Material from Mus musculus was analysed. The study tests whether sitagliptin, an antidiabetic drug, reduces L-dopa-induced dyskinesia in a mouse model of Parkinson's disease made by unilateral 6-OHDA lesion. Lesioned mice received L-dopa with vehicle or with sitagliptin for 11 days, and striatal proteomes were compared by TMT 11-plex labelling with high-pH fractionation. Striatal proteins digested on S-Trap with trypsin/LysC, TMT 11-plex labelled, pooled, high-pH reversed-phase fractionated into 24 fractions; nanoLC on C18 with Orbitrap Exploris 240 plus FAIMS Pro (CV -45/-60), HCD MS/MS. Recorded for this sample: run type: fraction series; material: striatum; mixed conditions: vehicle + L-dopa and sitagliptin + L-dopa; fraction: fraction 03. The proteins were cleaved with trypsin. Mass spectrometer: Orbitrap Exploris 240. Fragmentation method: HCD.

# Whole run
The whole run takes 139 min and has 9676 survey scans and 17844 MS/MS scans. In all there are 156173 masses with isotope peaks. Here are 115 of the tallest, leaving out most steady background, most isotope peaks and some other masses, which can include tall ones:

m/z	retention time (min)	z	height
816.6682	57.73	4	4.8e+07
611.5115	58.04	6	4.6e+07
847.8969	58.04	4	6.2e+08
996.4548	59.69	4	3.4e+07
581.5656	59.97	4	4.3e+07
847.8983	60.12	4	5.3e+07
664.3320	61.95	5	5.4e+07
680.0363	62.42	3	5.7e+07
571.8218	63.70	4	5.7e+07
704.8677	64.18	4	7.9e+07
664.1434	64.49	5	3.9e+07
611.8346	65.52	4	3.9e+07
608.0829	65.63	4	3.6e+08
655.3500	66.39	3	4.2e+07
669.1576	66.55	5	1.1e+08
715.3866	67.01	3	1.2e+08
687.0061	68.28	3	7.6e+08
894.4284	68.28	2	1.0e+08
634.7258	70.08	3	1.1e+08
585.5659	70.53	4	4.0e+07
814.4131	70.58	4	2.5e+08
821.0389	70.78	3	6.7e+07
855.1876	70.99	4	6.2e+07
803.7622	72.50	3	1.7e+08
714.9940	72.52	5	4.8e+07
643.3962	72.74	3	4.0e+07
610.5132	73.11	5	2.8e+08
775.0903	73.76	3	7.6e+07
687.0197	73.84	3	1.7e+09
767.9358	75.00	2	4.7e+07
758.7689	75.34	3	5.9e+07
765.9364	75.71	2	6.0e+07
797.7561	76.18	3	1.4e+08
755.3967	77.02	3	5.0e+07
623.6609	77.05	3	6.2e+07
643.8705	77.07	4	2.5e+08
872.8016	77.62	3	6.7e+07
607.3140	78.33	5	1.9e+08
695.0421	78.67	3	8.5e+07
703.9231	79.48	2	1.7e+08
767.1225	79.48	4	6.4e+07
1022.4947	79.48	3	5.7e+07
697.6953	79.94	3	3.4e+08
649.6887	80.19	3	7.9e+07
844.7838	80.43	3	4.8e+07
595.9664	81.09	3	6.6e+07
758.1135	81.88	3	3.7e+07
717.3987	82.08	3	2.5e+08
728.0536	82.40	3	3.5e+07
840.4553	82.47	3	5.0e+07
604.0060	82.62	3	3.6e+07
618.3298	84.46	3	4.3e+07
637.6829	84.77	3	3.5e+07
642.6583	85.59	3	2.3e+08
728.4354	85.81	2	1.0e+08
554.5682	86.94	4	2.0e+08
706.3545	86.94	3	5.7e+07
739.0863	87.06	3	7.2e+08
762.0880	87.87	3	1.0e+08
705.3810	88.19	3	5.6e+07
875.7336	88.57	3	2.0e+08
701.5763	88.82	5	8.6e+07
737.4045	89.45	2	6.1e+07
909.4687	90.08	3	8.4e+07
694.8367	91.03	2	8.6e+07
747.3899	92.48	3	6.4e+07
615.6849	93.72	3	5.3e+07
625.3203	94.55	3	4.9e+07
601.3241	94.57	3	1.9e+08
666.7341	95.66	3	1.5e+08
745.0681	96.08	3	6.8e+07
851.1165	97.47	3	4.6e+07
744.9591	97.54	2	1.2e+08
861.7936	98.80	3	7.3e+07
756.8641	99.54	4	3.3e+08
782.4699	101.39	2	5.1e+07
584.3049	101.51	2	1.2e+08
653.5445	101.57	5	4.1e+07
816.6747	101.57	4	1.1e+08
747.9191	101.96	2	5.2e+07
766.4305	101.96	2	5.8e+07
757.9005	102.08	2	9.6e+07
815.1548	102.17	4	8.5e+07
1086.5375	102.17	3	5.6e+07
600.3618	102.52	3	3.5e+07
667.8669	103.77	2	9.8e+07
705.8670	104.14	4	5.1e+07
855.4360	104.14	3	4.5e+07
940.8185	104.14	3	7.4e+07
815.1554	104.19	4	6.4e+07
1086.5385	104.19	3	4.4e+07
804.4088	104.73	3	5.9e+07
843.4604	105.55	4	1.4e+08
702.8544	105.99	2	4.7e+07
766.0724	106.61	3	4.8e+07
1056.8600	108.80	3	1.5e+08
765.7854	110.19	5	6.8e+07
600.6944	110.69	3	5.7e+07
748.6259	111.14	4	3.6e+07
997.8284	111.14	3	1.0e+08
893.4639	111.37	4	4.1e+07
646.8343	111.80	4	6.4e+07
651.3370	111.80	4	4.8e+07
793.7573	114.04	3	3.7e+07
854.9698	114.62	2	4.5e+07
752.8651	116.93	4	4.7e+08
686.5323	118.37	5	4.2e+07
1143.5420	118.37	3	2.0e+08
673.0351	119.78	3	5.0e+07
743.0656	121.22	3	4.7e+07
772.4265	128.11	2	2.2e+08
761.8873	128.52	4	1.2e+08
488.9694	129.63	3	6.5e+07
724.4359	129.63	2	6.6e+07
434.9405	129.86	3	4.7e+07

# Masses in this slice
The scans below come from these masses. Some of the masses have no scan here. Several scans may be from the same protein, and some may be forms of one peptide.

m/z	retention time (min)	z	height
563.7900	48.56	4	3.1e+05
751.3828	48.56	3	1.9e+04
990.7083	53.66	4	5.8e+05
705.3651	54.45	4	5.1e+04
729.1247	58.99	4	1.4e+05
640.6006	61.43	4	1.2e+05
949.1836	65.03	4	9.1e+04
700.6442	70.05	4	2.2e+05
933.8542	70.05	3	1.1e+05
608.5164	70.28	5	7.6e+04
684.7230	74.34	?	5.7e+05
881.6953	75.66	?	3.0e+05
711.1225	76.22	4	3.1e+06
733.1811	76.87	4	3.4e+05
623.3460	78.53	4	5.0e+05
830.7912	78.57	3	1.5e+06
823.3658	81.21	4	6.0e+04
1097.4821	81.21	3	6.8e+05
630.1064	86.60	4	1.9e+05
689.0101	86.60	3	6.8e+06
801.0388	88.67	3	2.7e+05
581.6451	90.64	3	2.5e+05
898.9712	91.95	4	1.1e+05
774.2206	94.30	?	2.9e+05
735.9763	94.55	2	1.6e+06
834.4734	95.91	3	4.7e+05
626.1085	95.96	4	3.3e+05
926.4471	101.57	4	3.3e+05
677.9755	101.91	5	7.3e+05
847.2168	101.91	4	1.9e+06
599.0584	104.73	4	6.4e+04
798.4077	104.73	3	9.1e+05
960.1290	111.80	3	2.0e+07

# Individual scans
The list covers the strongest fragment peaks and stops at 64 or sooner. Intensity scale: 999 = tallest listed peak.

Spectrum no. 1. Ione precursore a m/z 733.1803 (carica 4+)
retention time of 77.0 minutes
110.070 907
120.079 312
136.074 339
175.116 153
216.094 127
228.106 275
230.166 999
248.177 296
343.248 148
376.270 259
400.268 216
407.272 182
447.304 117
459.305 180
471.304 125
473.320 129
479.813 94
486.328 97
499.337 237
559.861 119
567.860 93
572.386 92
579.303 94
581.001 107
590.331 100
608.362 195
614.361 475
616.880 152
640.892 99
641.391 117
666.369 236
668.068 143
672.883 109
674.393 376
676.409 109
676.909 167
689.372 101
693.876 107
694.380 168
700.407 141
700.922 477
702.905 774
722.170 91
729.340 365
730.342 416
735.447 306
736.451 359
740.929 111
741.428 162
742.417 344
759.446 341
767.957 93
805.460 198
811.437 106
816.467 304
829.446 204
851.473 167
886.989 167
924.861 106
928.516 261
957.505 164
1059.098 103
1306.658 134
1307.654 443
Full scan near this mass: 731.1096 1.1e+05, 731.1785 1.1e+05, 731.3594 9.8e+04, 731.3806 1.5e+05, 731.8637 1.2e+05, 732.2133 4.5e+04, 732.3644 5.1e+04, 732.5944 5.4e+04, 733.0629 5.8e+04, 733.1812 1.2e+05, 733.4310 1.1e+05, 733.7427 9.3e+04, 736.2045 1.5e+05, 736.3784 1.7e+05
Leading candidate: [TMT6plex]-IQTQIDVINK[TMT6plex]FQTEAPLK[TMT6plex]R (0.90)
Source protein: Calcium-transporting ATPase (Atp2b4, E9Q828)
Peak annotations:
120.079  F immonium
175.116  y1
230.166  tag ion
343.248  b1
407.272  y5^2+
471.304  b2
668.068  y13^3+
700.407  b4
928.516  b6
1059.098  b14^2+

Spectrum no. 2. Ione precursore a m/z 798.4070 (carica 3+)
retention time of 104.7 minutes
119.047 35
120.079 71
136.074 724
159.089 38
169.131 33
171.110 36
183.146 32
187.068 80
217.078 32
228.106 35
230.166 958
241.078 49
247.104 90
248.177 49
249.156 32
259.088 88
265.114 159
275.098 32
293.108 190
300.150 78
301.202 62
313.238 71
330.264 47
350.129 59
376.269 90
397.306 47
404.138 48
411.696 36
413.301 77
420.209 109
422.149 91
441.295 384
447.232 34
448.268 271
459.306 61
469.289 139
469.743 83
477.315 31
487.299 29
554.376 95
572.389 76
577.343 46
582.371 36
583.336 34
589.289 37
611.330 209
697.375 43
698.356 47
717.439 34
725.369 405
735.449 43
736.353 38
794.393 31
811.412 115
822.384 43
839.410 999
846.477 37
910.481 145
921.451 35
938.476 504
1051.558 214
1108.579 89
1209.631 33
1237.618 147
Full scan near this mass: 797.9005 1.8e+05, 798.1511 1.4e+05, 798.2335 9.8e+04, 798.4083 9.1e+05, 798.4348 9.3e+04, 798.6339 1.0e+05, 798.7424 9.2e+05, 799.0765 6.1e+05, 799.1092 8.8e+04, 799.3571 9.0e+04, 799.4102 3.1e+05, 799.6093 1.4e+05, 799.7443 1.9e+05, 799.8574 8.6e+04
Leading candidate: [TMT6plex]-AFYNNVLGEYEEYIT[Dehydrated]K[TMT6plex] (0.85)
Source protein: Ornithine aminotransferase, mitochondrial (Oat, P29758)
Peak annotations:
120.079  F immonium
136.074  Y immonium
171.110  int. LG
187.068  int. GE
230.166  tag ion
241.078  int. EE-H2O
259.088  int. EE
265.114  int. EY-CO
275.098  int. EY-H2O
293.108  int. EY
300.150  int. LGE
301.202  b1
350.129  int. GEY
376.269  y1
404.138  int. EYE-H2O
422.149  int. EYE
441.295  y2-H2O
448.268  b2
459.306  y2
554.376  y3-H2O
572.389  y3
583.336  a3
611.330  b3
697.375  a4
717.439  y4-H2O
725.369  b4
735.449  y4
811.412  a5
822.384  b5-NH3
839.410  b5
846.477  y5-H2O
910.481  a6
921.451  b6-NH3
938.476  b6
1051.558  b7
1108.579  b8
1209.631  a9
1237.618  b9

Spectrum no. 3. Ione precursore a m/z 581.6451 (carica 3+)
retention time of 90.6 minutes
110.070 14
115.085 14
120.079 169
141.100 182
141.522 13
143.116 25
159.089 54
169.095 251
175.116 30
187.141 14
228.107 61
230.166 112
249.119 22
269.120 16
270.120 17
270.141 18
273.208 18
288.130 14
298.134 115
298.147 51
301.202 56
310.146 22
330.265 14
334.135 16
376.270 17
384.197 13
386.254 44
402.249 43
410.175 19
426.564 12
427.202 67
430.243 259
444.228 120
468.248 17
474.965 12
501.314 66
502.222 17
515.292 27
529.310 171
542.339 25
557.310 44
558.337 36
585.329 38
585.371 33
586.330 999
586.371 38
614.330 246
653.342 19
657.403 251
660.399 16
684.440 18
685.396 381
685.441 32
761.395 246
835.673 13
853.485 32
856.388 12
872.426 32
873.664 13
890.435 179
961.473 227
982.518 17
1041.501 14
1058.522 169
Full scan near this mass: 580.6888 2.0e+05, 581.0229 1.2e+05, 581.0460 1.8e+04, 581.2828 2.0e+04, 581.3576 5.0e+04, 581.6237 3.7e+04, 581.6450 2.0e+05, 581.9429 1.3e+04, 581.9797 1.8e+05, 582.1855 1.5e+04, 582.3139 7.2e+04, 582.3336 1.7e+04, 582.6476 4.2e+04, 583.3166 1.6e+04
Leading candidate: [TMT6plex]-AEVGVPAEFGIWT[Dehydrated]R (0.90)
Source protein: Filamin-A (Flna, Q8BTM8)
Peak annotations:
120.079  F immonium
141.100  int. PA-CO
159.089  W immonium
169.095  int. PA
175.116  y1
230.166  tag ion
270.120  int. WT[Dehydrated]
273.208  a1
298.134  int. PAE
301.202  b1
334.135  int. EFG
402.249  a2
427.202  y3-NH3
430.243  b2
444.228  y3
501.314  a3
502.222  int. PAEFG
529.310  b3
557.310  y4
558.337  a4
586.330  b4
614.330  y5
657.403  a5
685.396  b5
761.395  y6
853.485  b7
872.426  y7-H2O
890.435  y7
961.473  y8
982.518  b8
1041.501  y9-NH3
1058.522  y9

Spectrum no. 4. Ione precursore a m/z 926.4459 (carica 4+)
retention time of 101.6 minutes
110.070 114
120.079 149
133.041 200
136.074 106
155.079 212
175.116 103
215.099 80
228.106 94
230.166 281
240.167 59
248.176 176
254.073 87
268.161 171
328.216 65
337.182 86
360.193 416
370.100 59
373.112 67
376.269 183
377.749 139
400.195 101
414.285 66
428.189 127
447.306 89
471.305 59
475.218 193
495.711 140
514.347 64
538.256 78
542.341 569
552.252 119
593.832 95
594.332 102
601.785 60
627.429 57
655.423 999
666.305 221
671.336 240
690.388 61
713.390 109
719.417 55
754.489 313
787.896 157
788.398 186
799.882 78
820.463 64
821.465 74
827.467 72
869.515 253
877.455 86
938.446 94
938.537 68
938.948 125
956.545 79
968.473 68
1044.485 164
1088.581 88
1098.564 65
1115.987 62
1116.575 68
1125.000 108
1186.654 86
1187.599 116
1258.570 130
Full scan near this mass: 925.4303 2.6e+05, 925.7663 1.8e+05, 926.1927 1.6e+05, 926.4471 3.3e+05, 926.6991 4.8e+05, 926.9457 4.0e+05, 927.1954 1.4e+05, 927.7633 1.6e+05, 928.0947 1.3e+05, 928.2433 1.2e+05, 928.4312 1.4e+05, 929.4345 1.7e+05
Leading candidate: [TMT6plex]-ALGALVDSC[Carbamidomethyl]APGLC[Carbamidomethyl]PDWDSWDASK[TMT6plex]PVN[Deamidated]NAR via the M+1 peak (0.90)
Source protein: Filamin-A (Flna, Q8BTM8)
Peak annotations:
133.041  C(cam) immonium
155.079  int. PG
175.116  y1
215.099  int. VD
230.166  tag ion
268.161  int. PGL
360.193  y3
373.112  int. C[Carbamidomethyl]PD
414.285  b2
428.189  int. PGLC[Carbamidomethyl]
471.305  b3
475.218  y4
514.347  a4
542.341  b4
593.832  y9^2+
594.332  y9^2+ iso1
627.429  a5
655.423  b5
671.336  y6
754.489  b6
787.896  y12^2+
788.398  y12^2+ iso1
869.515  b7
938.446  y14^2+
938.537  b8-H2O
938.948  y14^2+ iso1
956.545  b8
1044.485  y16^2+
1088.581  a9
1098.564  b9-H2O
1115.987  y17-NH3^2+
1116.575  b9
1186.654  y9
1187.599  b10

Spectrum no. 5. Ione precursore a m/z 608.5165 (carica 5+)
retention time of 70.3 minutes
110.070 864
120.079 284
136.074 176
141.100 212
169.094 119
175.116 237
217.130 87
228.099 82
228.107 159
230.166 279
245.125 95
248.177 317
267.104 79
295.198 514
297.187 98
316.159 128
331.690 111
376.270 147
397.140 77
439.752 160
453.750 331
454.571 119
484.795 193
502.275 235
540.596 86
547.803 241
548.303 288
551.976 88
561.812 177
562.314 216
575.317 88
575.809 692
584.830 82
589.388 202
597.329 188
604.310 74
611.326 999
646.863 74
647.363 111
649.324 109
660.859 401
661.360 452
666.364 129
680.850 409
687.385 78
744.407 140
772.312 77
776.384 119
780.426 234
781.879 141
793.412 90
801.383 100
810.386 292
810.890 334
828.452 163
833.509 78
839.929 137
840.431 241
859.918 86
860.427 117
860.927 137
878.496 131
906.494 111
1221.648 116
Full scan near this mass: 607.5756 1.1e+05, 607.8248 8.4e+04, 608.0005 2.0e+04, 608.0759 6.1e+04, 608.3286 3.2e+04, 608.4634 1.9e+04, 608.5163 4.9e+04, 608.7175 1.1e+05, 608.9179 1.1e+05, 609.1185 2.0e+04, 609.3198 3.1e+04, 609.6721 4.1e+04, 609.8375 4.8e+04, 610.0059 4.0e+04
Leading candidate: [TMT6plex]-FREMIPFAVVGSDHEYQVN[Deamidated]GK[TMT6plex]R (0.99)
Source protein: Septin-9 (Septin9, Q80UG5)
Peak annotations:
110.070  H immonium
120.079  F immonium
136.074  Y immonium
175.116  y1
217.130  int. PF-CO
230.166  tag ion
245.125  int. PF
267.104  int. HE
295.198  y3^2+
316.159  int. PFA
331.690  b3^2+
397.140  int. GSDH
453.750  b5^2+
502.275  b6^2+
540.596  y12^3+
547.803  y7^2+
548.303  y7^2+ iso1
575.809  b7^2+
589.388  y3
611.326  b8^2+
660.859  b9^2+
661.360  b9^2+ iso1
680.850  y9^2+
687.385  y4-NH3
776.384  b4-NH3
781.879  y11^2+
793.412  b4
801.383  y12-H2O^2+
810.386  y12^2+
810.890  y12^2+ iso1
839.929  b13^2+
840.431  b13^2+ iso1
859.918  y13^2+
860.427  y13^2+ iso1
860.927  y13^2+ iso2
878.496  a5
906.494  b5
1221.648  b8

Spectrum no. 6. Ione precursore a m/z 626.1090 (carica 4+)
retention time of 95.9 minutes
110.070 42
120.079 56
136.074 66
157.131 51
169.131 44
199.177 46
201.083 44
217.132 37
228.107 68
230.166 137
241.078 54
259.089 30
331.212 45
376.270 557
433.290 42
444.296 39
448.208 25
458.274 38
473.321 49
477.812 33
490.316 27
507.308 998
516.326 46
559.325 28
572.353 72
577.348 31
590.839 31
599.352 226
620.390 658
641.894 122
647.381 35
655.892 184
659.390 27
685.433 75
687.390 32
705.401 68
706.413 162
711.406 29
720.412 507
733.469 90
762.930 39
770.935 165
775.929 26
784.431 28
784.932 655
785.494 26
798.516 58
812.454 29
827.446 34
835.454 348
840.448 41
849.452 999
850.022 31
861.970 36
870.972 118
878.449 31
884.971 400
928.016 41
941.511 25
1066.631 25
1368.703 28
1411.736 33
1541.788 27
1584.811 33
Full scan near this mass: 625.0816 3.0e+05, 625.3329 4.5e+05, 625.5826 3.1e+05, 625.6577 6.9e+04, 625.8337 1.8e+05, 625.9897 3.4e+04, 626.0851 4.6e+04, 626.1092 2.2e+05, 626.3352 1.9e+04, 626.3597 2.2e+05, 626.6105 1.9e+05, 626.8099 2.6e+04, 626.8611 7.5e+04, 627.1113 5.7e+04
Leading candidate: [TMT6plex]-TLQILRENLEEEAIIMK[TMT6plex] (0.99)
Source protein: NADH dehydrogenase [ubiquinone] 1 alpha subcomplex subunit 13 (Ndufa13, Q9ERS2)
Peak annotations:
201.083  int. EA
230.166  tag ion
241.078  int. EE-H2O
259.089  int. EE
331.212  b1
376.270  y1
444.296  b2
458.274  y6-H2O^2+
477.812  b6^2+
507.308  y2
572.353  b3
590.839  b8-NH3^2+
599.352  b8^2+
620.390  y3
647.381  b9-NH3^2+
655.892  b9^2+
685.433  b4
711.406  b10-H2O^2+
720.412  b10^2+
733.469  y4
775.929  b11-H2O^2+
784.932  b11^2+
798.516  b5
840.448  b12-H2O^2+
849.452  b12^2+
884.971  b13^2+
941.511  b14^2+
1066.631  b7-NH3

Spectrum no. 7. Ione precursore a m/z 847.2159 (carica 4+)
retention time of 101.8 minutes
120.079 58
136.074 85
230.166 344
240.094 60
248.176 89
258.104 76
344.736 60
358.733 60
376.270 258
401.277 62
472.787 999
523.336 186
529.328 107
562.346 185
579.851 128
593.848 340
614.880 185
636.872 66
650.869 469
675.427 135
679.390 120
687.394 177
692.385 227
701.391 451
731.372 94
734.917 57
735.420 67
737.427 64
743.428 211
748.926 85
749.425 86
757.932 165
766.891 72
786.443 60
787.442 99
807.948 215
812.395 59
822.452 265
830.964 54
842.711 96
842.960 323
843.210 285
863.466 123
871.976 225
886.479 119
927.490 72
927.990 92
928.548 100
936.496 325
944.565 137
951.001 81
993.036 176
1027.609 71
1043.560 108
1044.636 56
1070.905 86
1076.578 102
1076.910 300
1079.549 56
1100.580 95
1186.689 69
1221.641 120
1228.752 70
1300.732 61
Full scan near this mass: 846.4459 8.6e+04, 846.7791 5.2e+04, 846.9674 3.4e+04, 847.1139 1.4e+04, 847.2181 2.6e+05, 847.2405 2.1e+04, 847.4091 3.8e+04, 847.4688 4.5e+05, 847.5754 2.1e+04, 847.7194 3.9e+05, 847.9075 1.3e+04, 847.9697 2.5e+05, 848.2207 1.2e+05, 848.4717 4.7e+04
Leading candidate: [TMT6plex]-EK[TMT6plex]IDLENTLEQEQEALVNRLWK[TMT6plex] (0.99)
Source protein: Coiled-coil domain-containing protein 6 (Ccdc6, D3YZP9)
Peak annotations:
230.166  tag ion
240.094  int. EQ-H2O
258.104  int. EQ
358.733  b2^2+
376.270  y1
472.787  b4^2+
529.328  b5^2+
562.346  y2
593.848  b6^2+
614.880  y8^2+
650.869  b7^2+
675.427  y3
692.385  b8-H2O^2+
701.391  b8^2+
734.917  y10-NH3^2+
735.420  y10-NH3^2+ iso1
743.428  y10^2+
748.926  b9-H2O^2+
749.425  b9-NH3^2+
757.932  b9^2+
807.948  y11^2+
822.452  b10^2+
842.711  precursor-H2O^4+
842.960  precursor-NH3^4+
843.210  precursor-NH3^4+ iso1
863.466  y12-NH3^2+
871.976  y12^2+
886.479  b11^2+
927.490  y13-H2O^2+
927.990  y13-NH3^2+
928.548  y5-NH3
936.496  y13^2+
944.565  b4
951.001  b12^2+
993.036  y14^2+
1027.609  y6-NH3
1043.560  y15^2+
1044.636  y6
1079.549  b14^2+
1100.580  y16^2+
1186.689  b6
1221.641  y18^2+
1228.752  y8
1300.732  b7

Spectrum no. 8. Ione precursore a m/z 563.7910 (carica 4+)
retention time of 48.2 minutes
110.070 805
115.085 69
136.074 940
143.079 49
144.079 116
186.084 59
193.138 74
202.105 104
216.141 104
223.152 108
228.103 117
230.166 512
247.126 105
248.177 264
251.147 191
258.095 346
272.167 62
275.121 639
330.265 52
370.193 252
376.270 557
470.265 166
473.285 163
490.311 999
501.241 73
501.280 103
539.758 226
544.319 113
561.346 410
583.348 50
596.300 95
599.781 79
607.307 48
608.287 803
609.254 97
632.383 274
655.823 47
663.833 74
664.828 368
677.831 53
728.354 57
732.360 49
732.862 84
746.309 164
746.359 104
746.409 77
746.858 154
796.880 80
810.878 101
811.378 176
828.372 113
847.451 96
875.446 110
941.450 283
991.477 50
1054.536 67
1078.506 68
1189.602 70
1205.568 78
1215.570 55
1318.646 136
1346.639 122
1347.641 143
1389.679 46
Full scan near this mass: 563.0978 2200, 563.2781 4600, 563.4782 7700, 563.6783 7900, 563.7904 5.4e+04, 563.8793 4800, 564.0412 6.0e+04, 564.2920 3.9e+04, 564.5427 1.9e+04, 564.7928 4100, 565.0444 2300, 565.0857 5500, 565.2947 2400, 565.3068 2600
Leading candidate: HHLQDDVRVDLYEAANK[TMT6plex] (0.99)
Source protein: Prostaglandin E synthase 2 (Ptges2, Q8BWM0)
Peak annotations:
110.070  H immonium
115.085  int. AA-CO
136.074  Y immonium
143.079  int. AA
186.084  int. AN
223.152  int. HL-CO
230.166  tag ion
247.126  a2
251.147  int. HL
275.121  b2
370.193  b3-H2O
376.270  y1
470.265  int. DVRV
473.285  y2-NH3
490.311  y2
501.241  b8^2+
544.319  y3-NH3
561.346  y3
608.287  b10^2+
632.383  y4
655.823  b11-H2O^2+
664.828  b11^2+
746.309  b6
746.359  b12^2+
746.858  b12^2+ iso1
810.878  b13^2+
811.378  b13^2+ iso1
1215.570  b10

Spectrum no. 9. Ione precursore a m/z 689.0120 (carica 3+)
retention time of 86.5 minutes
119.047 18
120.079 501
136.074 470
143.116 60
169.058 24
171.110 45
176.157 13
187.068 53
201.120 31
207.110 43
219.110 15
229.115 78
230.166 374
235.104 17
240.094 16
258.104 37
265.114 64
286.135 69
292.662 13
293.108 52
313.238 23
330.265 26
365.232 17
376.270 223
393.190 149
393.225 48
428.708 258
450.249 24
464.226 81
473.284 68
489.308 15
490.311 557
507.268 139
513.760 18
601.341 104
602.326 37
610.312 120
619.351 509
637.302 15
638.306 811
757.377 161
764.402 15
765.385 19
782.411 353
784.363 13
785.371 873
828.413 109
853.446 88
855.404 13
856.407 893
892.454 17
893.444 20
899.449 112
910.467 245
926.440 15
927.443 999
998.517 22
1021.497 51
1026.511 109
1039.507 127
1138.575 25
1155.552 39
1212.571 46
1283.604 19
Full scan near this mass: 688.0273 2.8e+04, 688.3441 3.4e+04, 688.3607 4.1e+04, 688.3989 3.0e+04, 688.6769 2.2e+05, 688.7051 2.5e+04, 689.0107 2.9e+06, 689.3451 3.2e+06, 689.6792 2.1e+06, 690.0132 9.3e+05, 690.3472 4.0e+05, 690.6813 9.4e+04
Leading candidate: [TMT6plex]-YGGMFAAVEGAYENK[TMT6plex] (0.99)
Source protein: Dihydropyrimidinase-related protein 1 (Crmp1, Q6P1J1)
Peak annotations:
120.079  F immonium
136.074  Y immonium
143.116  int. AV-CO
169.058  int. EG-H2O
171.110  int. AV
187.068  int. EG
201.120  int. VE-CO
207.110  int. AY-CO
219.110  int. FA
229.115  int. VE
230.166  tag ion
235.104  int. AY
240.094  int. EGA-H2O
258.104  int. EGA
265.114  int. YE-CO
286.135  int. VEG
293.108  int. YE
365.232  a1
376.270  y1
393.225  b1
450.249  b2
473.284  y2-NH3
490.311  y2
507.268  b3
601.341  y3-H2O
602.326  y3-NH3
610.312  a4
619.351  y3
638.306  b4
757.377  a5
764.402  y4-H2O
765.385  y4-NH3
782.411  y4
785.371  b5
828.413  a6
853.446  y5
856.407  b6
892.454  y6-H2O
893.444  y6-NH3
899.449  a7
910.467  y6
927.443  b7
998.517  a8
1021.497  y7-H2O
1026.511  b8
1039.507  y7
1138.575  y8
1155.552  b9
1212.571  b10
1283.604  b11

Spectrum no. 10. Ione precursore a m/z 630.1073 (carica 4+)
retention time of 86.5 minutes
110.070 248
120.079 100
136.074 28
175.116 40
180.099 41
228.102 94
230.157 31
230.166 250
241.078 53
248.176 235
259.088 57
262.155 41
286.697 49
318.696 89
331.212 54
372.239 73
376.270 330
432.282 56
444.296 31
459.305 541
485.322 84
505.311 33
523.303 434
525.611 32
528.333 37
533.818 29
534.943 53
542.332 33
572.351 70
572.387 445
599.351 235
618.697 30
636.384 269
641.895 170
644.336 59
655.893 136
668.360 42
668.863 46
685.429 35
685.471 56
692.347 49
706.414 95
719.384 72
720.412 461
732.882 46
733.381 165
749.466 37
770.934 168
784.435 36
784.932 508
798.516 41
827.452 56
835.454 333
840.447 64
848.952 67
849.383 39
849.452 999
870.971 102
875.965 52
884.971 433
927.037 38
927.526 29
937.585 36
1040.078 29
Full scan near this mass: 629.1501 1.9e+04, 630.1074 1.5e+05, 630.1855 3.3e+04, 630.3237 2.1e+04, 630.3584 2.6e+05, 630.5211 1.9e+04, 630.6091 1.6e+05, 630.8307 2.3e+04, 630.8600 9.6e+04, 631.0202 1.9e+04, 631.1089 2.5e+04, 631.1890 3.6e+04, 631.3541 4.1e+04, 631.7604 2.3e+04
Against scan 6, this peptide measures about 15.99 Da heavier. The peaks in common include scan 6's b5, b8^2+, b9^2+, b10^2+, b11^2+, b12^2+, b13^2+ and y1. Shifted by that mass: that scan's y2 to 523.303, y3 to 636.384, y4 to 749.466.
Leading candidate: [TMT6plex]-TLQILRENLEEEAIIM[Oxidation]K[TMT6plex] (0.99)
Source protein: NADH dehydrogenase [ubiquinone] 1 alpha subcomplex subunit 13 (Ndufa13, Q9ERS2)
Peak annotations:
230.157  y2-CH4SO^2+
230.166  tag ion
241.078  int. EE-H2O
259.088  int. EE
262.155  y2^2+
286.697  y3-CH4SO^2+
318.696  y3^2+
331.212  b1
376.270  y1
444.296  b2
459.305  y2-CH4SO
523.303  y2
533.818  b7-NH3^2+
542.332  b7^2+
572.351  b3
572.387  y3-CH4SO
599.351  b8^2+
636.384  y3
655.893  b9^2+
685.429  b4
685.471  y4-CH4SO
720.412  b10^2+
749.466  y4
784.932  b11^2+
798.516  b5
840.447  b12-H2O^2+
849.452  b12^2+
875.965  b13-H2O^2+
884.971  b13^2+
937.585  b6-NH3

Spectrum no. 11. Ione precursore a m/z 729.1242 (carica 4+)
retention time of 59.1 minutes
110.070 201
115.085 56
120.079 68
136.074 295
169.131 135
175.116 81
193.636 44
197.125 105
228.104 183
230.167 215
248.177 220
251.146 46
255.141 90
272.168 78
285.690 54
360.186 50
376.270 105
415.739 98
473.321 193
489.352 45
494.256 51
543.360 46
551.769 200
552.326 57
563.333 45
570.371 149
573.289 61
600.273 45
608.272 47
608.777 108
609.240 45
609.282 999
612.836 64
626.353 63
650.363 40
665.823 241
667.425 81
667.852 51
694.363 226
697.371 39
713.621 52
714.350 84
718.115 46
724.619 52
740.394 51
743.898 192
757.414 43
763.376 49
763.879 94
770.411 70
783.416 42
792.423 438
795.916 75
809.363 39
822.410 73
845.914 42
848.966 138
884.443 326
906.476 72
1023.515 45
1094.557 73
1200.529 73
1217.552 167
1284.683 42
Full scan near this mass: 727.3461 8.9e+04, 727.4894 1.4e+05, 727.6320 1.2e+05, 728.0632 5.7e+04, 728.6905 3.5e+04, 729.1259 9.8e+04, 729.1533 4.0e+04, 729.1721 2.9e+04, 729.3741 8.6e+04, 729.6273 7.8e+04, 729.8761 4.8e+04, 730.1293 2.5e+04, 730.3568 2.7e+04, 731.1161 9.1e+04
Leading candidate: [TMT6plex]-RAWNTEDDLPVYLARPGSAAQTPR (0.99)
Source protein: Dihydropyrimidinase-related protein 1 (Crmp1, Q6P1J1)
Peak annotations:
136.074  Y immonium
169.131  int. PV-CO
175.116  y1
193.636  b1^2+
197.125  int. PV
230.167  tag ion
255.141  y2-NH3
272.168  y2
360.186  int. PVY
494.256  b6^2+
551.769  b7^2+
600.273  b8-H2O^2+
609.282  b8^2+
612.836  y12^2+
626.353  b3-NH3
665.823  b9^2+
694.363  y13^2+
714.350  b10^2+
724.619  precursor-H2O^4+
740.394  b4-NH3
743.898  y14^2+
757.414  b4
763.879  b11^2+
783.416  y15-H2O^2+
792.423  y15^2+
848.966  y16^2+
884.443  y9
906.476  y17^2+
1023.515  y10-NH3
1094.557  y11-NH3
1200.529  b8-NH3
1217.552  b8

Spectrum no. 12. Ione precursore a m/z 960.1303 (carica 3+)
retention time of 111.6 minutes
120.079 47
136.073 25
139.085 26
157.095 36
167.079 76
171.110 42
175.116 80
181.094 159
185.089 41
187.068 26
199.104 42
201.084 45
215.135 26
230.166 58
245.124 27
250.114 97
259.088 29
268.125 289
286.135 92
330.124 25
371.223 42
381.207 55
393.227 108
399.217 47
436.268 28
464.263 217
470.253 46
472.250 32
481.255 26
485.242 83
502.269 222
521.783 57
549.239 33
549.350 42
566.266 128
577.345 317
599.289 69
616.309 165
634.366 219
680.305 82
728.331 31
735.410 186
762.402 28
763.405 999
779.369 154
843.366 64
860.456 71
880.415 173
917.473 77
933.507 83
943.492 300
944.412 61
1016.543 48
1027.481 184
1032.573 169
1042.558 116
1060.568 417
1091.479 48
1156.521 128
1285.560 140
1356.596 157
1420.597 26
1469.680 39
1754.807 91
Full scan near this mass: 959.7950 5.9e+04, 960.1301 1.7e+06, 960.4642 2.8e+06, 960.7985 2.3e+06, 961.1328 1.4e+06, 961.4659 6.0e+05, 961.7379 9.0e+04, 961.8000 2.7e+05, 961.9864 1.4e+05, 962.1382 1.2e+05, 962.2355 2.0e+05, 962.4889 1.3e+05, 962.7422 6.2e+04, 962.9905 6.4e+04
Leading candidate: [TMT6plex]-YAIGEPTVPSTLAEEFTYNPFM[Oxidation]R (0.99)
Source protein: Hydroxyacylglutathione hydrolase, mitochondrial (Hagh, Q99KB8)
Peak annotations:
120.079  F immonium
136.073  Y immonium
157.095  int. PS-CO
167.079  int. PS-H2O
171.110  int. IG
175.116  y1
181.094  int. PT-H2O
185.089  int. PS
187.068  int. GE
199.104  int. PT
201.084  int. AE
215.135  int. TL
230.166  tag ion
245.124  int. PF
259.088  int. EE
268.125  int. PST-H2O
286.135  int. PST
330.124  int. AEE
393.227  b1
399.217  int. PSTL
436.268  a2
464.263  b2
470.253  int. PSTLA
502.269  y4-CH4SO
549.239  y4-NH3
549.350  a3
566.266  y4
577.345  b3
599.289  int. PSTLAE
616.309  y5-CH4SO
634.366  b4
680.305  y5
735.410  a5
763.405  b5
779.369  y6-CH4SO
843.366  y6
860.456  b6
880.415  y7-CH4SO
943.492  b7-H2O
944.412  y7
1027.481  y8-CH4SO
1032.573  a8
1042.558  b8-H2O
1060.568  b8
1091.479  y8
1156.521  y9-CH4SO
1285.560  y10-CH4SO
1356.596  y11-CH4SO
1420.597  y11
1469.680  y12-CH4SO
1754.807  y15-CH4SO

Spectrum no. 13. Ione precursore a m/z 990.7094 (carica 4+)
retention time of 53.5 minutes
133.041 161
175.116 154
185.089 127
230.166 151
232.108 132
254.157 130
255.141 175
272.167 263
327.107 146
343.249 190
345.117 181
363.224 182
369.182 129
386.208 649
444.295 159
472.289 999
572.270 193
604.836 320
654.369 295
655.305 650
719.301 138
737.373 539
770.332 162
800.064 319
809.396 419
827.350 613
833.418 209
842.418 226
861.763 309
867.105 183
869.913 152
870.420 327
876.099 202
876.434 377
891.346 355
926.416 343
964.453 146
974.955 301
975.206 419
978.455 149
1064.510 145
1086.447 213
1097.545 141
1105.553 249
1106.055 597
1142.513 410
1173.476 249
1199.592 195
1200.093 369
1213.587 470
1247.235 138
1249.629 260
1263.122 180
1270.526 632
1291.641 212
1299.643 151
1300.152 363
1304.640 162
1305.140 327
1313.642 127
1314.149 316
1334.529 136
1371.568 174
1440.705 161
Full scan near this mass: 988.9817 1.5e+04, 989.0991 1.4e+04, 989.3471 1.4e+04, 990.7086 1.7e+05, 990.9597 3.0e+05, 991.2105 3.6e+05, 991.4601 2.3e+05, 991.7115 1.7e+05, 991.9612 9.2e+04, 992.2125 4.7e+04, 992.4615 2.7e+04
Leading candidate: [TMT6plex]-LEPRPSVAEVPYRNQEDSEVTPSC[Carbamidomethyl]VGDM[Oxidation]ADNPR (0.90)
Source protein: Septin-9 (Septin9, Q80UG5)
Peak annotations:
133.041  C(cam) immonium
175.116  y1
185.089  int. PS
230.166  tag ion
254.157  y2-H2O
255.141  y2-NH3
272.167  y2
327.107  int. PSC[Carbamidomethyl]-H2O
343.249  b1
345.117  int. PSC[Carbamidomethyl]
363.224  b4^2+
369.182  y3-NH3
386.208  y3
444.295  a2
472.289  b2
572.270  y5
604.836  b9^2+
654.369  b10^2+
655.305  y6-CH4SO
719.301  y6
737.373  b17^3+
770.332  y7-CH4SO
809.396  b19^3+
827.350  y8-CH4SO
842.418  b20^3+
876.099  b21^3+
876.434  b21^3+ iso1
891.346  y8
926.416  y9-CH4SO
1086.447  y10-CH4SO
1105.553  b17^2+
1106.055  b17^2+ iso1
1173.476  y11-CH4SO
1213.587  b19^2+
1263.122  b20^2+
1270.526  y12-CH4SO
1304.640  b21-H2O^2+
1305.140  b21-NH3^2+
1313.642  b21^2+
1314.149  b21^2+ iso1
1334.529  y12
1371.568  y13-CH4SO

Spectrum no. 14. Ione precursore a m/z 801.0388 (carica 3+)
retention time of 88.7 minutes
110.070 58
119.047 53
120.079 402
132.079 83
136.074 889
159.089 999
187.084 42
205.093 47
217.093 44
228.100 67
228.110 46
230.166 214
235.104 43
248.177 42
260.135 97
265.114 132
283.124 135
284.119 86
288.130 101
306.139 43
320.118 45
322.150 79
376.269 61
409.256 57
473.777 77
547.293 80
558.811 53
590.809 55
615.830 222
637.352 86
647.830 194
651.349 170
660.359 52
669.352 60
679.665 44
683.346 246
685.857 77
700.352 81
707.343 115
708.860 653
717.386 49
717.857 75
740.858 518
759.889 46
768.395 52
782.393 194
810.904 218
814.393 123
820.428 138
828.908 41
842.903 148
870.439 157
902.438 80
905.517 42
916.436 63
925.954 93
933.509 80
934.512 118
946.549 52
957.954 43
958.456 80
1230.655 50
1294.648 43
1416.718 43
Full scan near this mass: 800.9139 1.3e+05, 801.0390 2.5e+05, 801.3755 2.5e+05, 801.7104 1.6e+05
Leading candidate: [TMT6plex]-TK[TMT6plex]EEM[Oxidation]SNAN[Deamidated]FGFTWYT (0.99)
Source protein: NADH dehydrogenase [ubiquinone] 1 alpha subcomplex subunit 13 (Ndufa13, Q9ERS2)
Peak annotations:
120.079  F immonium
136.074  Y immonium
159.089  W immonium
205.093  int. FG
230.166  tag ion
260.135  int. TW-CO
265.114  y2-H2O
283.124  y2
288.130  int. TW
306.139  int. GFT
320.118  int. N[Deamidated]FG
409.256  b3^2+
473.777  b4^2+
547.293  b5^2+
590.809  b6^2+
647.830  b7^2+
683.346  b8^2+
740.858  b9^2+
814.393  b10^2+
842.903  b11^2+
916.436  b12^2+
946.549  b4
957.954  b13-H2O^2+
958.456  b13-H2O^2+ iso1
1230.655  b7-CH4SO
1294.648  b7
1416.718  b9-CH4SO

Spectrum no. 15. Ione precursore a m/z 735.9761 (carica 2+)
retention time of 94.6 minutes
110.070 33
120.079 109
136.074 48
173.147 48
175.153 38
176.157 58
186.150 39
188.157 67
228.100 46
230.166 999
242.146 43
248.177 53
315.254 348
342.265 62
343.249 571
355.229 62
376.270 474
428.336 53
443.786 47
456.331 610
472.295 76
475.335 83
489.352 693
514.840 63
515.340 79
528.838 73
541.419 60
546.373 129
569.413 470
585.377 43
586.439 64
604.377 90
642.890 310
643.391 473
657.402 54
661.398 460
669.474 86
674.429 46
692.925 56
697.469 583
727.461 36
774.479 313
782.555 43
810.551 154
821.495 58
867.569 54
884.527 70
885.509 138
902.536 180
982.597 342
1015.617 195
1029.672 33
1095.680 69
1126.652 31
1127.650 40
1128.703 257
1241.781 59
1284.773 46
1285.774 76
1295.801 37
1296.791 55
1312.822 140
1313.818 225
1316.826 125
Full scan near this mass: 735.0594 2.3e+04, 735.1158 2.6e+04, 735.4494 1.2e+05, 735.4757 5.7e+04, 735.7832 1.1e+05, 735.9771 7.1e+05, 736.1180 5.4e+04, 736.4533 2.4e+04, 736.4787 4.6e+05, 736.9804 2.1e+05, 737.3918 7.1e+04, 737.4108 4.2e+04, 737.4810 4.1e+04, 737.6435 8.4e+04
Leading candidate: [TMT6plex]-ILLQIGDIK[TMT6plex] (0.99)
Source protein: Trafficking protein particle complex subunit 12 (Trappc12, Q8K2L8)
Peak annotations:
230.166  tag ion
242.146  int. LQ
315.254  a1
343.249  b1
355.229  int. LLQ
376.270  y1
428.336  a2
456.331  b2
489.352  y2
541.419  a3
569.413  b3
604.377  y3
643.391  y4-H2O
661.398  y4
669.474  a4
697.469  b4
727.461  precursor-NH3^2+
774.479  y5
782.555  a5
810.551  b5
867.569  b6
884.527  y6-H2O
885.509  y6-NH3
902.536  y6
982.597  b7
1015.617  y7
1095.680  b8
1128.703  y8

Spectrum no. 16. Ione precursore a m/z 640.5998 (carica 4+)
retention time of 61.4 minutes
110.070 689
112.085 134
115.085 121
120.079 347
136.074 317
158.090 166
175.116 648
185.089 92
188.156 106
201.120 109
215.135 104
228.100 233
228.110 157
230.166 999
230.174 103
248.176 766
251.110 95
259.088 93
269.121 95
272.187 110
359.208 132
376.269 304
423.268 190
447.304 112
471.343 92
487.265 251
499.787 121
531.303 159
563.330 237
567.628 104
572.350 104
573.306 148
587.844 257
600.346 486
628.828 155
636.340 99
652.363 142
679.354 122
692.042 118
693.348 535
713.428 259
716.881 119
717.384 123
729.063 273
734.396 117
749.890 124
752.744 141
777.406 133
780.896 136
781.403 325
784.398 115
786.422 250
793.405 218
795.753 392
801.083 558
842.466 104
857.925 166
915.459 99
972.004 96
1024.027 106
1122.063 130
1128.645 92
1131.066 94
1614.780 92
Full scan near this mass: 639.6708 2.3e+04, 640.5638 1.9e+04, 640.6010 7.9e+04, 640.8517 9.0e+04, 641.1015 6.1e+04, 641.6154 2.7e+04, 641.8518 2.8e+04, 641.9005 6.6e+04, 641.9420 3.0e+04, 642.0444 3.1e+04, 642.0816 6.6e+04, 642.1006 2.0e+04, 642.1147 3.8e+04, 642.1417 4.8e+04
Leading candidate: [TMT6plex]-EQLLEREEEISELK[TMT6plex]AER (0.99)
Source protein: Liprin-alpha 4 (Ppfia4, B8QI36)
Peak annotations:
112.085  R-NH3 immonium
158.090  y1-NH3
175.116  y1
201.120  int. IS
230.166  tag ion
259.088  int. EE
359.208  b1
423.268  y5^2+
471.343  int. LK[TMT6plex]
487.265  b2
499.787  b6^2+
531.303  y7^2+
572.350  a3
573.306  y12^3+
587.844  y8^2+
600.346  b3
628.828  b8^2+
636.340  precursor-NH3^4+
652.363  y9^2+
693.348  b9^2+
713.428  b4
716.881  y10^2+
717.384  y10^2+ iso1
729.063  b14^3+
734.396  y16^3+
749.890  b10^2+
752.744  b15^3+
781.403  y11^2+
784.398  b11-H2O^2+
793.405  b11^2+
795.753  b16^3+
842.466  b5
857.925  b12^2+
915.459  y13-NH3^2+
972.004  y14-NH3^2+

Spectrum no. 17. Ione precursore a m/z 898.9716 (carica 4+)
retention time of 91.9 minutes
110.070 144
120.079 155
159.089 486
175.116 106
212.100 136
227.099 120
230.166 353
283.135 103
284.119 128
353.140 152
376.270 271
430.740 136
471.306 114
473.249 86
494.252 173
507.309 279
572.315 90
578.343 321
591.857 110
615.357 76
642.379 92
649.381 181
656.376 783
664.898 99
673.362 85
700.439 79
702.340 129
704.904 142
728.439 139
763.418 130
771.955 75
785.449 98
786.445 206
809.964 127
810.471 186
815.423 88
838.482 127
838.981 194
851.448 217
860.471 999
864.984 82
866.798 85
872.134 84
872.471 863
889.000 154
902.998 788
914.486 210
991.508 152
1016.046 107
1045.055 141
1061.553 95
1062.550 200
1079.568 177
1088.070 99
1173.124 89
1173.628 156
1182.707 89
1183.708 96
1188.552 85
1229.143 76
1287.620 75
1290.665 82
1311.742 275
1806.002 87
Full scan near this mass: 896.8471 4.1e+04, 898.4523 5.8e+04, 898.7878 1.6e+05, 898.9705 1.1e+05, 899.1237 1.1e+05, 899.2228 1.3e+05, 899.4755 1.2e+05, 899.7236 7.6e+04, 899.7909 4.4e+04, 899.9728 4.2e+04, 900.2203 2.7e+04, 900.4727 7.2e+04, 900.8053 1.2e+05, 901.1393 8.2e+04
Leading candidate: [TMT6plex]-ENVGPK[TMT6plex]VEPPLGEPEGSLGWAMPNAAMK[TMT6plex] (0.99)
Source protein: Ras-related GTP-binding protein B (Rragb, Q6NTA4)
Peak annotations:
159.089  W immonium
212.100  int. PN
227.099  int. EP
230.166  tag ion
283.135  int. PNA
284.119  int. GEP
376.270  y1
430.740  y6^2+
473.249  b2
494.252  int. PPLGE
507.309  y2
572.315  b3
578.343  y3
591.857  b7^2+
649.381  y4
656.376  b8^2+
704.904  b9^2+
763.418  y5
809.964  b11^2+
810.471  b11^2+ iso1
838.482  b12^2+
838.981  b12^2+ iso1
860.471  y6
902.998  b13^2+
991.508  y7
1016.046  b15^2+
1062.550  y8
1079.568  b17-NH3^2+
1088.070  b17^2+
1173.124  b19^2+
1173.628  b19^2+ iso1
1182.707  b7
1183.708  b7 iso1
1311.742  b8

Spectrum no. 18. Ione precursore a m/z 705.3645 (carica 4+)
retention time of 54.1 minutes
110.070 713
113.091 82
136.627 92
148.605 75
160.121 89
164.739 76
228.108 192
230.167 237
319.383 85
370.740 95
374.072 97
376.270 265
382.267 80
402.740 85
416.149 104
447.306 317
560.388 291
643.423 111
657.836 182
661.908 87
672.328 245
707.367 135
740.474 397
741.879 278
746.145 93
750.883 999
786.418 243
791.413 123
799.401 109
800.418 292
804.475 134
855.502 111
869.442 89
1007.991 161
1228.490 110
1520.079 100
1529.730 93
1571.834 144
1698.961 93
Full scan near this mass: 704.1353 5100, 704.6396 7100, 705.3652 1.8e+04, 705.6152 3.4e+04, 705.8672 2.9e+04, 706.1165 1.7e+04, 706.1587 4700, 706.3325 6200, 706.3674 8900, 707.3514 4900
Leading candidate: [TMT6plex]-IETGVRQGDEVSVHYDPM[Oxidation]IAK[TMT6plex] (0.90)
Source protein: Methylcrotonoyl-CoA carboxylase subunit alpha, mitochondrial (Mccc1, Q99MR8)
Peak annotations:
110.070  H immonium
230.167  tag ion
370.740  y5-CH4SO^2+
376.270  y1
402.740  y5^2+
416.149  int. HYD
447.306  y2
560.388  y3
643.423  y4-CH4SO
657.836  b10^2+
672.328  b16^3+
707.367  b11^2+
740.474  y5-CH4SO
741.879  b12-H2O^2+
750.883  b12^2+
791.413  b13-H2O^2+
800.418  b13^2+
804.475  y5
855.502  y6-CH4SO
1007.991  b16^2+

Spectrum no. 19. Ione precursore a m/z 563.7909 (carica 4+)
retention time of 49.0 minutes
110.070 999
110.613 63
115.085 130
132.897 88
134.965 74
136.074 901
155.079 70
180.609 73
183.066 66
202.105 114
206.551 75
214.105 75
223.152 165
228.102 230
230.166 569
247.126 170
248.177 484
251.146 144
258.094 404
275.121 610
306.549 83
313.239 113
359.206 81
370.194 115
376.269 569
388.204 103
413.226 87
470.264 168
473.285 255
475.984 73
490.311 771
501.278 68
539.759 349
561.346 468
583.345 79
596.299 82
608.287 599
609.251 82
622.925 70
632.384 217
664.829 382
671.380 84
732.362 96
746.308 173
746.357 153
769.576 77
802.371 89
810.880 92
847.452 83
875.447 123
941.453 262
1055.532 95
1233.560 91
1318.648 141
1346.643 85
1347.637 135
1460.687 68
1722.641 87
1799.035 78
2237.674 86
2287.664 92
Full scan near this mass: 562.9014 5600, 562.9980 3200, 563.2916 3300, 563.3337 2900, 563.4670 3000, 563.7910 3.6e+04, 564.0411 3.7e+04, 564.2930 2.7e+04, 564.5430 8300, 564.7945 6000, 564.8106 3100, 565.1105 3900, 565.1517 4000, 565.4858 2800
The same precursor as scan 8. Shared peaks include that scan's b10^2+, b11^2+, b12^2+, b13^2+, y1, y2, y3 and y4.
Leading candidate: HHLQDDVRVDLYEAANK[TMT6plex] (0.99)
Source protein: Prostaglandin E synthase 2 (Ptges2, Q8BWM0)
Peak annotations:
110.070  H immonium
136.074  Y immonium
223.152  int. HL-CO
230.166  tag ion
247.126  a2
251.146  int. HL
275.121  b2
370.194  b3-H2O
376.269  y1
388.204  b3
470.264  int. DVRV
473.285  y2-NH3
490.311  y2
561.346  y3
608.287  b10^2+
632.384  y4
664.829  b11^2+
746.308  b6
746.357  b12^2+
802.371  b13-NH3^2+
810.880  b13^2+

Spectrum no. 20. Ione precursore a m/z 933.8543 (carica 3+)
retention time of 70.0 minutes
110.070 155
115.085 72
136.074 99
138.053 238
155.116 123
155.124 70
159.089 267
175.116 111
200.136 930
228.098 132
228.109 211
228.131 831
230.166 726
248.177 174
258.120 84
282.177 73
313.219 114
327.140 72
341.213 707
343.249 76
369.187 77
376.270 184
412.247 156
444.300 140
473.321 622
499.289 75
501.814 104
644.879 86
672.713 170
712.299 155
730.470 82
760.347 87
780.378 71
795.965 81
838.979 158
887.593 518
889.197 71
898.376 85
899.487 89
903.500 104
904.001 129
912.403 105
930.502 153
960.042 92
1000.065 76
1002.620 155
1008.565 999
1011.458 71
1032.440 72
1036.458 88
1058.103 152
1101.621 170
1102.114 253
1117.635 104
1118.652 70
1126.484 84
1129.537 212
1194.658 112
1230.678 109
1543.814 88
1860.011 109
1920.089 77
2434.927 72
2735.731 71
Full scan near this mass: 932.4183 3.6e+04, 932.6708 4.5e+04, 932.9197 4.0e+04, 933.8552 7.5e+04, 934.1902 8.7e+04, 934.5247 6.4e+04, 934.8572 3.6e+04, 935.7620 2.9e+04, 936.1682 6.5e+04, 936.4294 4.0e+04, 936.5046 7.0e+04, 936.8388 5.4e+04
Leading candidate: NLIAWSVPLESK[TMT6plex]DDDGK[TMT6plex]PK[TMT6plex] (0.99)
Source protein: S phase cyclin A-associated protein in the ER (Scaper, F8VQ70)
Peak annotations:
159.089  W immonium
200.136  a2
228.131  b2
230.166  tag ion
258.120  int. AW
313.219  a3
341.213  b3
376.270  y1
412.247  b4
444.300  y4^2+
473.321  y2
501.814  y5^2+
838.979  y9^2+
887.593  y4
899.487  int. PLESK[TMT6plex]D
903.500  y10^2+
904.001  y10^2+ iso1
960.042  y11^2+
1002.620  y5
1008.565  y12^2+
1058.103  y13^2+
1101.621  y14^2+
1102.114  y14^2+ iso1
1117.635  y6
1194.658  y15^2+

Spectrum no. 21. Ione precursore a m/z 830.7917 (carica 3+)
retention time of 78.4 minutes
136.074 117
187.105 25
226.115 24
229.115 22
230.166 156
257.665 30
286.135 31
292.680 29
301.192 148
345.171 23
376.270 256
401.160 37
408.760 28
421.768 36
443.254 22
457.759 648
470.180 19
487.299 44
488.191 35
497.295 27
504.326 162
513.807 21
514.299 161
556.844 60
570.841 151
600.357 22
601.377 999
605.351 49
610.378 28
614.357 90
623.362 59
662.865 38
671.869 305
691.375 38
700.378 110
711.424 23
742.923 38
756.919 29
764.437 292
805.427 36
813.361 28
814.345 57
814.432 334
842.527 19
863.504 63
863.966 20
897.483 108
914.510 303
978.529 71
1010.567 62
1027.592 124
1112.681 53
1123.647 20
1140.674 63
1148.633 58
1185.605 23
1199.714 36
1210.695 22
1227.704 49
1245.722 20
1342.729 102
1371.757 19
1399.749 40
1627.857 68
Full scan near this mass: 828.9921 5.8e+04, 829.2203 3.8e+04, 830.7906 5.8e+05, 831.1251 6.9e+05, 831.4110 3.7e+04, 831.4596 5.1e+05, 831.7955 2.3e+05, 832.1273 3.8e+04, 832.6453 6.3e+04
Leading candidate: [TMT6plex]-QRITADLLSN[Deamidated]GIDVYPQK[TMT6plex] (0.99)
Source protein: Septin-9 (Septin9, Q80UG5)
Peak annotations:
136.074  Y immonium
226.115  int. PQ
229.115  int. DL
230.166  tag ion
257.665  b2^2+
286.135  int. N[Deamidated]GI
292.680  y3-NH3^2+
301.192  y3^2+
376.270  y1
401.160  int. N[Deamidated]GID
457.759  b6^2+
487.299  y2-NH3
497.295  b2-NH3
504.326  y2
514.299  b7^2+
570.841  b8^2+
601.377  y3
605.351  b9-H2O^2+
610.378  b3-NH3
614.357  b9^2+
662.865  b10-H2O^2+
671.869  b10^2+
691.375  b11-H2O^2+
700.378  b11^2+
711.424  b4-NH3
756.919  b12^2+
764.437  y4
805.427  b13-H2O^2+
814.432  b13^2+
863.504  y5
863.966  b14^2+
897.483  b6-NH3
914.510  b6
978.529  y6
1010.567  b7-NH3
1027.592  b7
1112.681  a8
1123.647  b8-NH3
1140.674  b8
1148.633  y8
1199.714  a9
1227.704  b9
1342.729  b10
1371.757  a11
1399.749  b11
1627.857  b13

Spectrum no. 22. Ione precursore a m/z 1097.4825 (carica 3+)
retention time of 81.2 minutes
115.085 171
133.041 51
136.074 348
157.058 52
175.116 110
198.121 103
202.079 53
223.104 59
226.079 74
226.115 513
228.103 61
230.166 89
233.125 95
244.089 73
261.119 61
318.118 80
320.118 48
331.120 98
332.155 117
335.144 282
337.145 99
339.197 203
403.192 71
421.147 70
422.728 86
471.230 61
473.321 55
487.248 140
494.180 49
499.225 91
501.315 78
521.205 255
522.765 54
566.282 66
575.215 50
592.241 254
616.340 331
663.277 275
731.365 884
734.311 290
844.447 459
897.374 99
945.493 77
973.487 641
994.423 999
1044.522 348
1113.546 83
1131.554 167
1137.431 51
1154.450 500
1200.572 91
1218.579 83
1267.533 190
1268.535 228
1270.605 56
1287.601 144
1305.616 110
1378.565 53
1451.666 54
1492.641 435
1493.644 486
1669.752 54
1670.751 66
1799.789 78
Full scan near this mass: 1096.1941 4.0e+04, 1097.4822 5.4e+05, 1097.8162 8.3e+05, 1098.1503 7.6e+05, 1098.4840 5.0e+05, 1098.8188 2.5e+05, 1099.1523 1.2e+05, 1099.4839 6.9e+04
Leading candidate: [TMT6plex]-TGLDDLEASSSYSNEPQLC[Carbamidomethyl]PYAAAGEC[Carbamidomethyl]R (0.99)
Source protein: E3 ubiquitin-protein ligase makorin-2 (Mkrn2, Q9ERV1)
Peak annotations:
133.041  C(cam) immonium
136.074  Y immonium
175.116  y1
198.121  int. PQ-CO
202.079  int. SN
226.079  int. NE-H2O
226.115  int. PQ
230.166  tag ion
233.125  int. PY-CO
244.089  int. NE
261.119  int. PY
318.118  y2-NH3
331.120  int. SNE
332.155  int. PYA
335.144  y2
339.197  int. PQL
403.192  int. PYAA
421.147  int. C[Carbamidomethyl]PY
473.321  a3
494.180  int. YSNE
499.225  int. PQLC[Carbamidomethyl]
501.315  b3
521.205  y4
575.215  y5-NH3
592.241  y5
616.340  b4
663.277  y6
731.365  b5
734.311  y7
844.447  b6
897.374  y8
945.493  a7
973.487  b7
994.423  y9
1044.522  b8
1113.546  b9-H2O
1131.554  b9
1137.431  y10-NH3
1154.450  y10
1200.572  b10-H2O
1218.579  b10
1267.533  y11
1268.535  y11 iso1
1287.601  b11-H2O
1305.616  b11
1378.565  y12-NH3
1492.641  y13
1493.644  y13 iso1
1669.752  b14
1670.751  b14 iso1

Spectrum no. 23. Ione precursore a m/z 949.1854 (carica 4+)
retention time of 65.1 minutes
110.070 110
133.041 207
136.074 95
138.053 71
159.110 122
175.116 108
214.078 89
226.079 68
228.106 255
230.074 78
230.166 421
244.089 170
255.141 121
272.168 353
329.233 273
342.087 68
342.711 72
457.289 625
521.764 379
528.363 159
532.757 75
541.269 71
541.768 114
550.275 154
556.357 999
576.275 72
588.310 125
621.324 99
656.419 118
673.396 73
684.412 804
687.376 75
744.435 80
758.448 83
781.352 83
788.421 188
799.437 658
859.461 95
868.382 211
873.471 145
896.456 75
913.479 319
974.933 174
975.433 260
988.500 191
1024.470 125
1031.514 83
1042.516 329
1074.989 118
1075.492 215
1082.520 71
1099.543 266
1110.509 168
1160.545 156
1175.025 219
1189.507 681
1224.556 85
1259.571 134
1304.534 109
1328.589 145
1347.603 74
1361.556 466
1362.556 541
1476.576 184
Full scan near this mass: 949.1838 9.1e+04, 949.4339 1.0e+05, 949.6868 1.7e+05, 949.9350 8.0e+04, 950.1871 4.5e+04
Leading candidate: [TMT6plex]-VQVQDNEGC[Carbamidomethyl]SVEATVK[TMT6plex]DN[Deamidated]GN[Deamidated]GTYSC[Carbamidomethyl]SYVPR (0.99)
Source protein: Filamin-A (Flna, Q8BTM8)
Peak annotations:
133.041  C(cam) immonium
136.074  Y immonium
175.116  y1
230.074  int. DN
230.166  tag ion
244.089  int. QD
255.141  y2-NH3
272.168  y2
329.233  b1
457.289  b2
528.363  a3
556.357  b3
588.310  int. K[TMT6plex]DN[Deamidated]
621.324  y5
656.419  a4
673.396  int. TVK[TMT6plex]D
684.412  b4
687.376  int. VK[TMT6plex]DN[Deamidated]
781.352  y6
799.437  b5
868.382  y7
896.456  b6-NH3
913.479  b6
974.933  y15^2+
975.433  y15^2+ iso1
1024.470  y16^2+
1042.516  b7
1074.989  y17^2+
1075.492  y17^2+ iso1
1082.520  b8-NH3
1099.543  b8
1110.509  y18^2+
1175.025  y19^2+
1189.507  y10
1224.556  y20^2+
1259.571  b9
1304.534  y11
1328.589  b10-H2O
1361.556  y12
1362.556  y12 iso1
1476.576  y13

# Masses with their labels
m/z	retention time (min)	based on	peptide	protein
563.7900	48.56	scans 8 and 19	HHLQDDVRVDLYEAANK[TMT6plex]	Ptges2
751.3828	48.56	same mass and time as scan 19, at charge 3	HHLQDDVRVDLYEAANK[TMT6plex]	Ptges2
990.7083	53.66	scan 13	[TMT6plex]-LEPRPSVAEVPYRNQEDSEVTPSC[Carbamidomethyl]VGDM[Oxidation]ADNPR	Septin9
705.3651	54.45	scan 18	[TMT6plex]-IETGVRQGDEVSVHYDPM[Oxidation]IAK[TMT6plex]	Mccc1
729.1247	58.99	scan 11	[TMT6plex]-RAWNTEDDLPVYLARPGSAAQTPR	Crmp1
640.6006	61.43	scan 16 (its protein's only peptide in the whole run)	[TMT6plex]-EQLLEREEEISELK[TMT6plex]AER	Ppfia4 (rests on one peptide)
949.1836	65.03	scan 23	[TMT6plex]-VQVQDNEGC[Carbamidomethyl]SVEATVK[TMT6plex]DN[Deamidated]GN[Deamidated]GTYSC[Carbamidomethyl]SYVPR	Flna
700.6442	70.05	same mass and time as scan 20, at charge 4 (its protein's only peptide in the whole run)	NLIAWSVPLESK[TMT6plex]DDDGK[TMT6plex]PK[TMT6plex]	Scaper (rests on one peptide)
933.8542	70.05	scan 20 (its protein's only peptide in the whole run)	NLIAWSVPLESK[TMT6plex]DDDGK[TMT6plex]PK[TMT6plex]	Scaper (rests on one peptide)
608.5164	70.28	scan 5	[TMT6plex]-FREMIPFAVVGSDHEYQVN[Deamidated]GK[TMT6plex]R	Septin9
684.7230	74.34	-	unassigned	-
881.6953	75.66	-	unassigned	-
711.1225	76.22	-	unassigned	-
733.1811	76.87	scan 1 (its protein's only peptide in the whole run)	[TMT6plex]-IQTQIDVINK[TMT6plex]FQTEAPLK[TMT6plex]R	Atp2b4 (rests on one peptide)
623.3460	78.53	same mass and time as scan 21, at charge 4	[TMT6plex]-QRITADLLSN[Deamidated]GIDVYPQK[TMT6plex]	Septin9
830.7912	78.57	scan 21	[TMT6plex]-QRITADLLSN[Deamidated]GIDVYPQK[TMT6plex]	Septin9
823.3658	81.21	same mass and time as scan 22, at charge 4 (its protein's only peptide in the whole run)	[TMT6plex]-TGLDDLEASSSYSNEPQLC[Carbamidomethyl]PYAAAGEC[Carbamidomethyl]R	Mkrn2 (rests on one peptide)
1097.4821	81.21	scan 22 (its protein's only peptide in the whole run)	[TMT6plex]-TGLDDLEASSSYSNEPQLC[Carbamidomethyl]PYAAAGEC[Carbamidomethyl]R	Mkrn2 (rests on one peptide)
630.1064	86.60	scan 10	[TMT6plex]-TLQILRENLEEEAIIM[Oxidation]K[TMT6plex]	Ndufa13
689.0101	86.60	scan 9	[TMT6plex]-YGGMFAAVEGAYENK[TMT6plex]	Crmp1
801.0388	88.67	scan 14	[TMT6plex]-TK[TMT6plex]EEM[Oxidation]SNAN[Deamidated]FGFTWYT	Ndufa13
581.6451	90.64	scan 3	[TMT6plex]-AEVGVPAEFGIWT[Dehydrated]R	Flna
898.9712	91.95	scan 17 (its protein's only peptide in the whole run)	[TMT6plex]-ENVGPK[TMT6plex]VEPPLGEPEGSLGWAMPNAAMK[TMT6plex]	Rragb (rests on one peptide)
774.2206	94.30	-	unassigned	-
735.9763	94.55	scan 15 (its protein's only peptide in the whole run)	[TMT6plex]-ILLQIGDIK[TMT6plex]	Trappc12 (rests on one peptide)
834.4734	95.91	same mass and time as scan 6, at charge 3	[TMT6plex]-TLQILRENLEEEAIIMK[TMT6plex]	Ndufa13
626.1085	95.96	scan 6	[TMT6plex]-TLQILRENLEEEAIIMK[TMT6plex]	Ndufa13
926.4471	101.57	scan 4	[TMT6plex]-ALGALVDSC[Carbamidomethyl]APGLC[Carbamidomethyl]PDWDSWDASK[TMT6plex]PVN[Deamidated]NAR via the M+1 peak	Flna
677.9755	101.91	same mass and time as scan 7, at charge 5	[TMT6plex]-EK[TMT6plex]IDLENTLEQEQEALVNRLWK[TMT6plex]	Ccdc6
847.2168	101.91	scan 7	[TMT6plex]-EK[TMT6plex]IDLENTLEQEQEALVNRLWK[TMT6plex]	Ccdc6
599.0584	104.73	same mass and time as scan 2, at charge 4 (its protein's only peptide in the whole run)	[TMT6plex]-AFYNNVLGEYEEYIT[Dehydrated]K[TMT6plex]	Oat (rests on one peptide)
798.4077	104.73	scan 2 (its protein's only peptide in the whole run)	[TMT6plex]-AFYNNVLGEYEEYIT[Dehydrated]K[TMT6plex]	Oat (rests on one peptide)
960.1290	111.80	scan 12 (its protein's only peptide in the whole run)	[TMT6plex]-YAIGEPTVPSTLAEEFTYNPFM[Oxidation]R	Hagh (rests on one peptide)

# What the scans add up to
- Scans 3, 4 and 23: 3 peptides of Filamin-A (Flna, Q8BTM8). These scans cover residues 197-226, 709-738 and 2251-2264 of its 2647 residues.
- Scans 5, 13 and 21: 3 peptides of Septin-9 (Septin9, Q80UG5). These scans cover residues 223-255, 457-474 and 489-510 of its 583 residues.
- Scans 6, 10 and 14: 2 peptides of NADH dehydrogenase [ubiquinone] 1 alpha subcomplex subunit 13 (Ndufa13, Q9ERS2). These scans cover residues 83-99 and 129-144 of its 144 residues.
- Scans 9 and 11: 2 peptides of Dihydropyrimidinase-related protein 1 (Crmp1, Q6P1J1). These scans cover residues 6-29 and 32-46 of its 686 residues.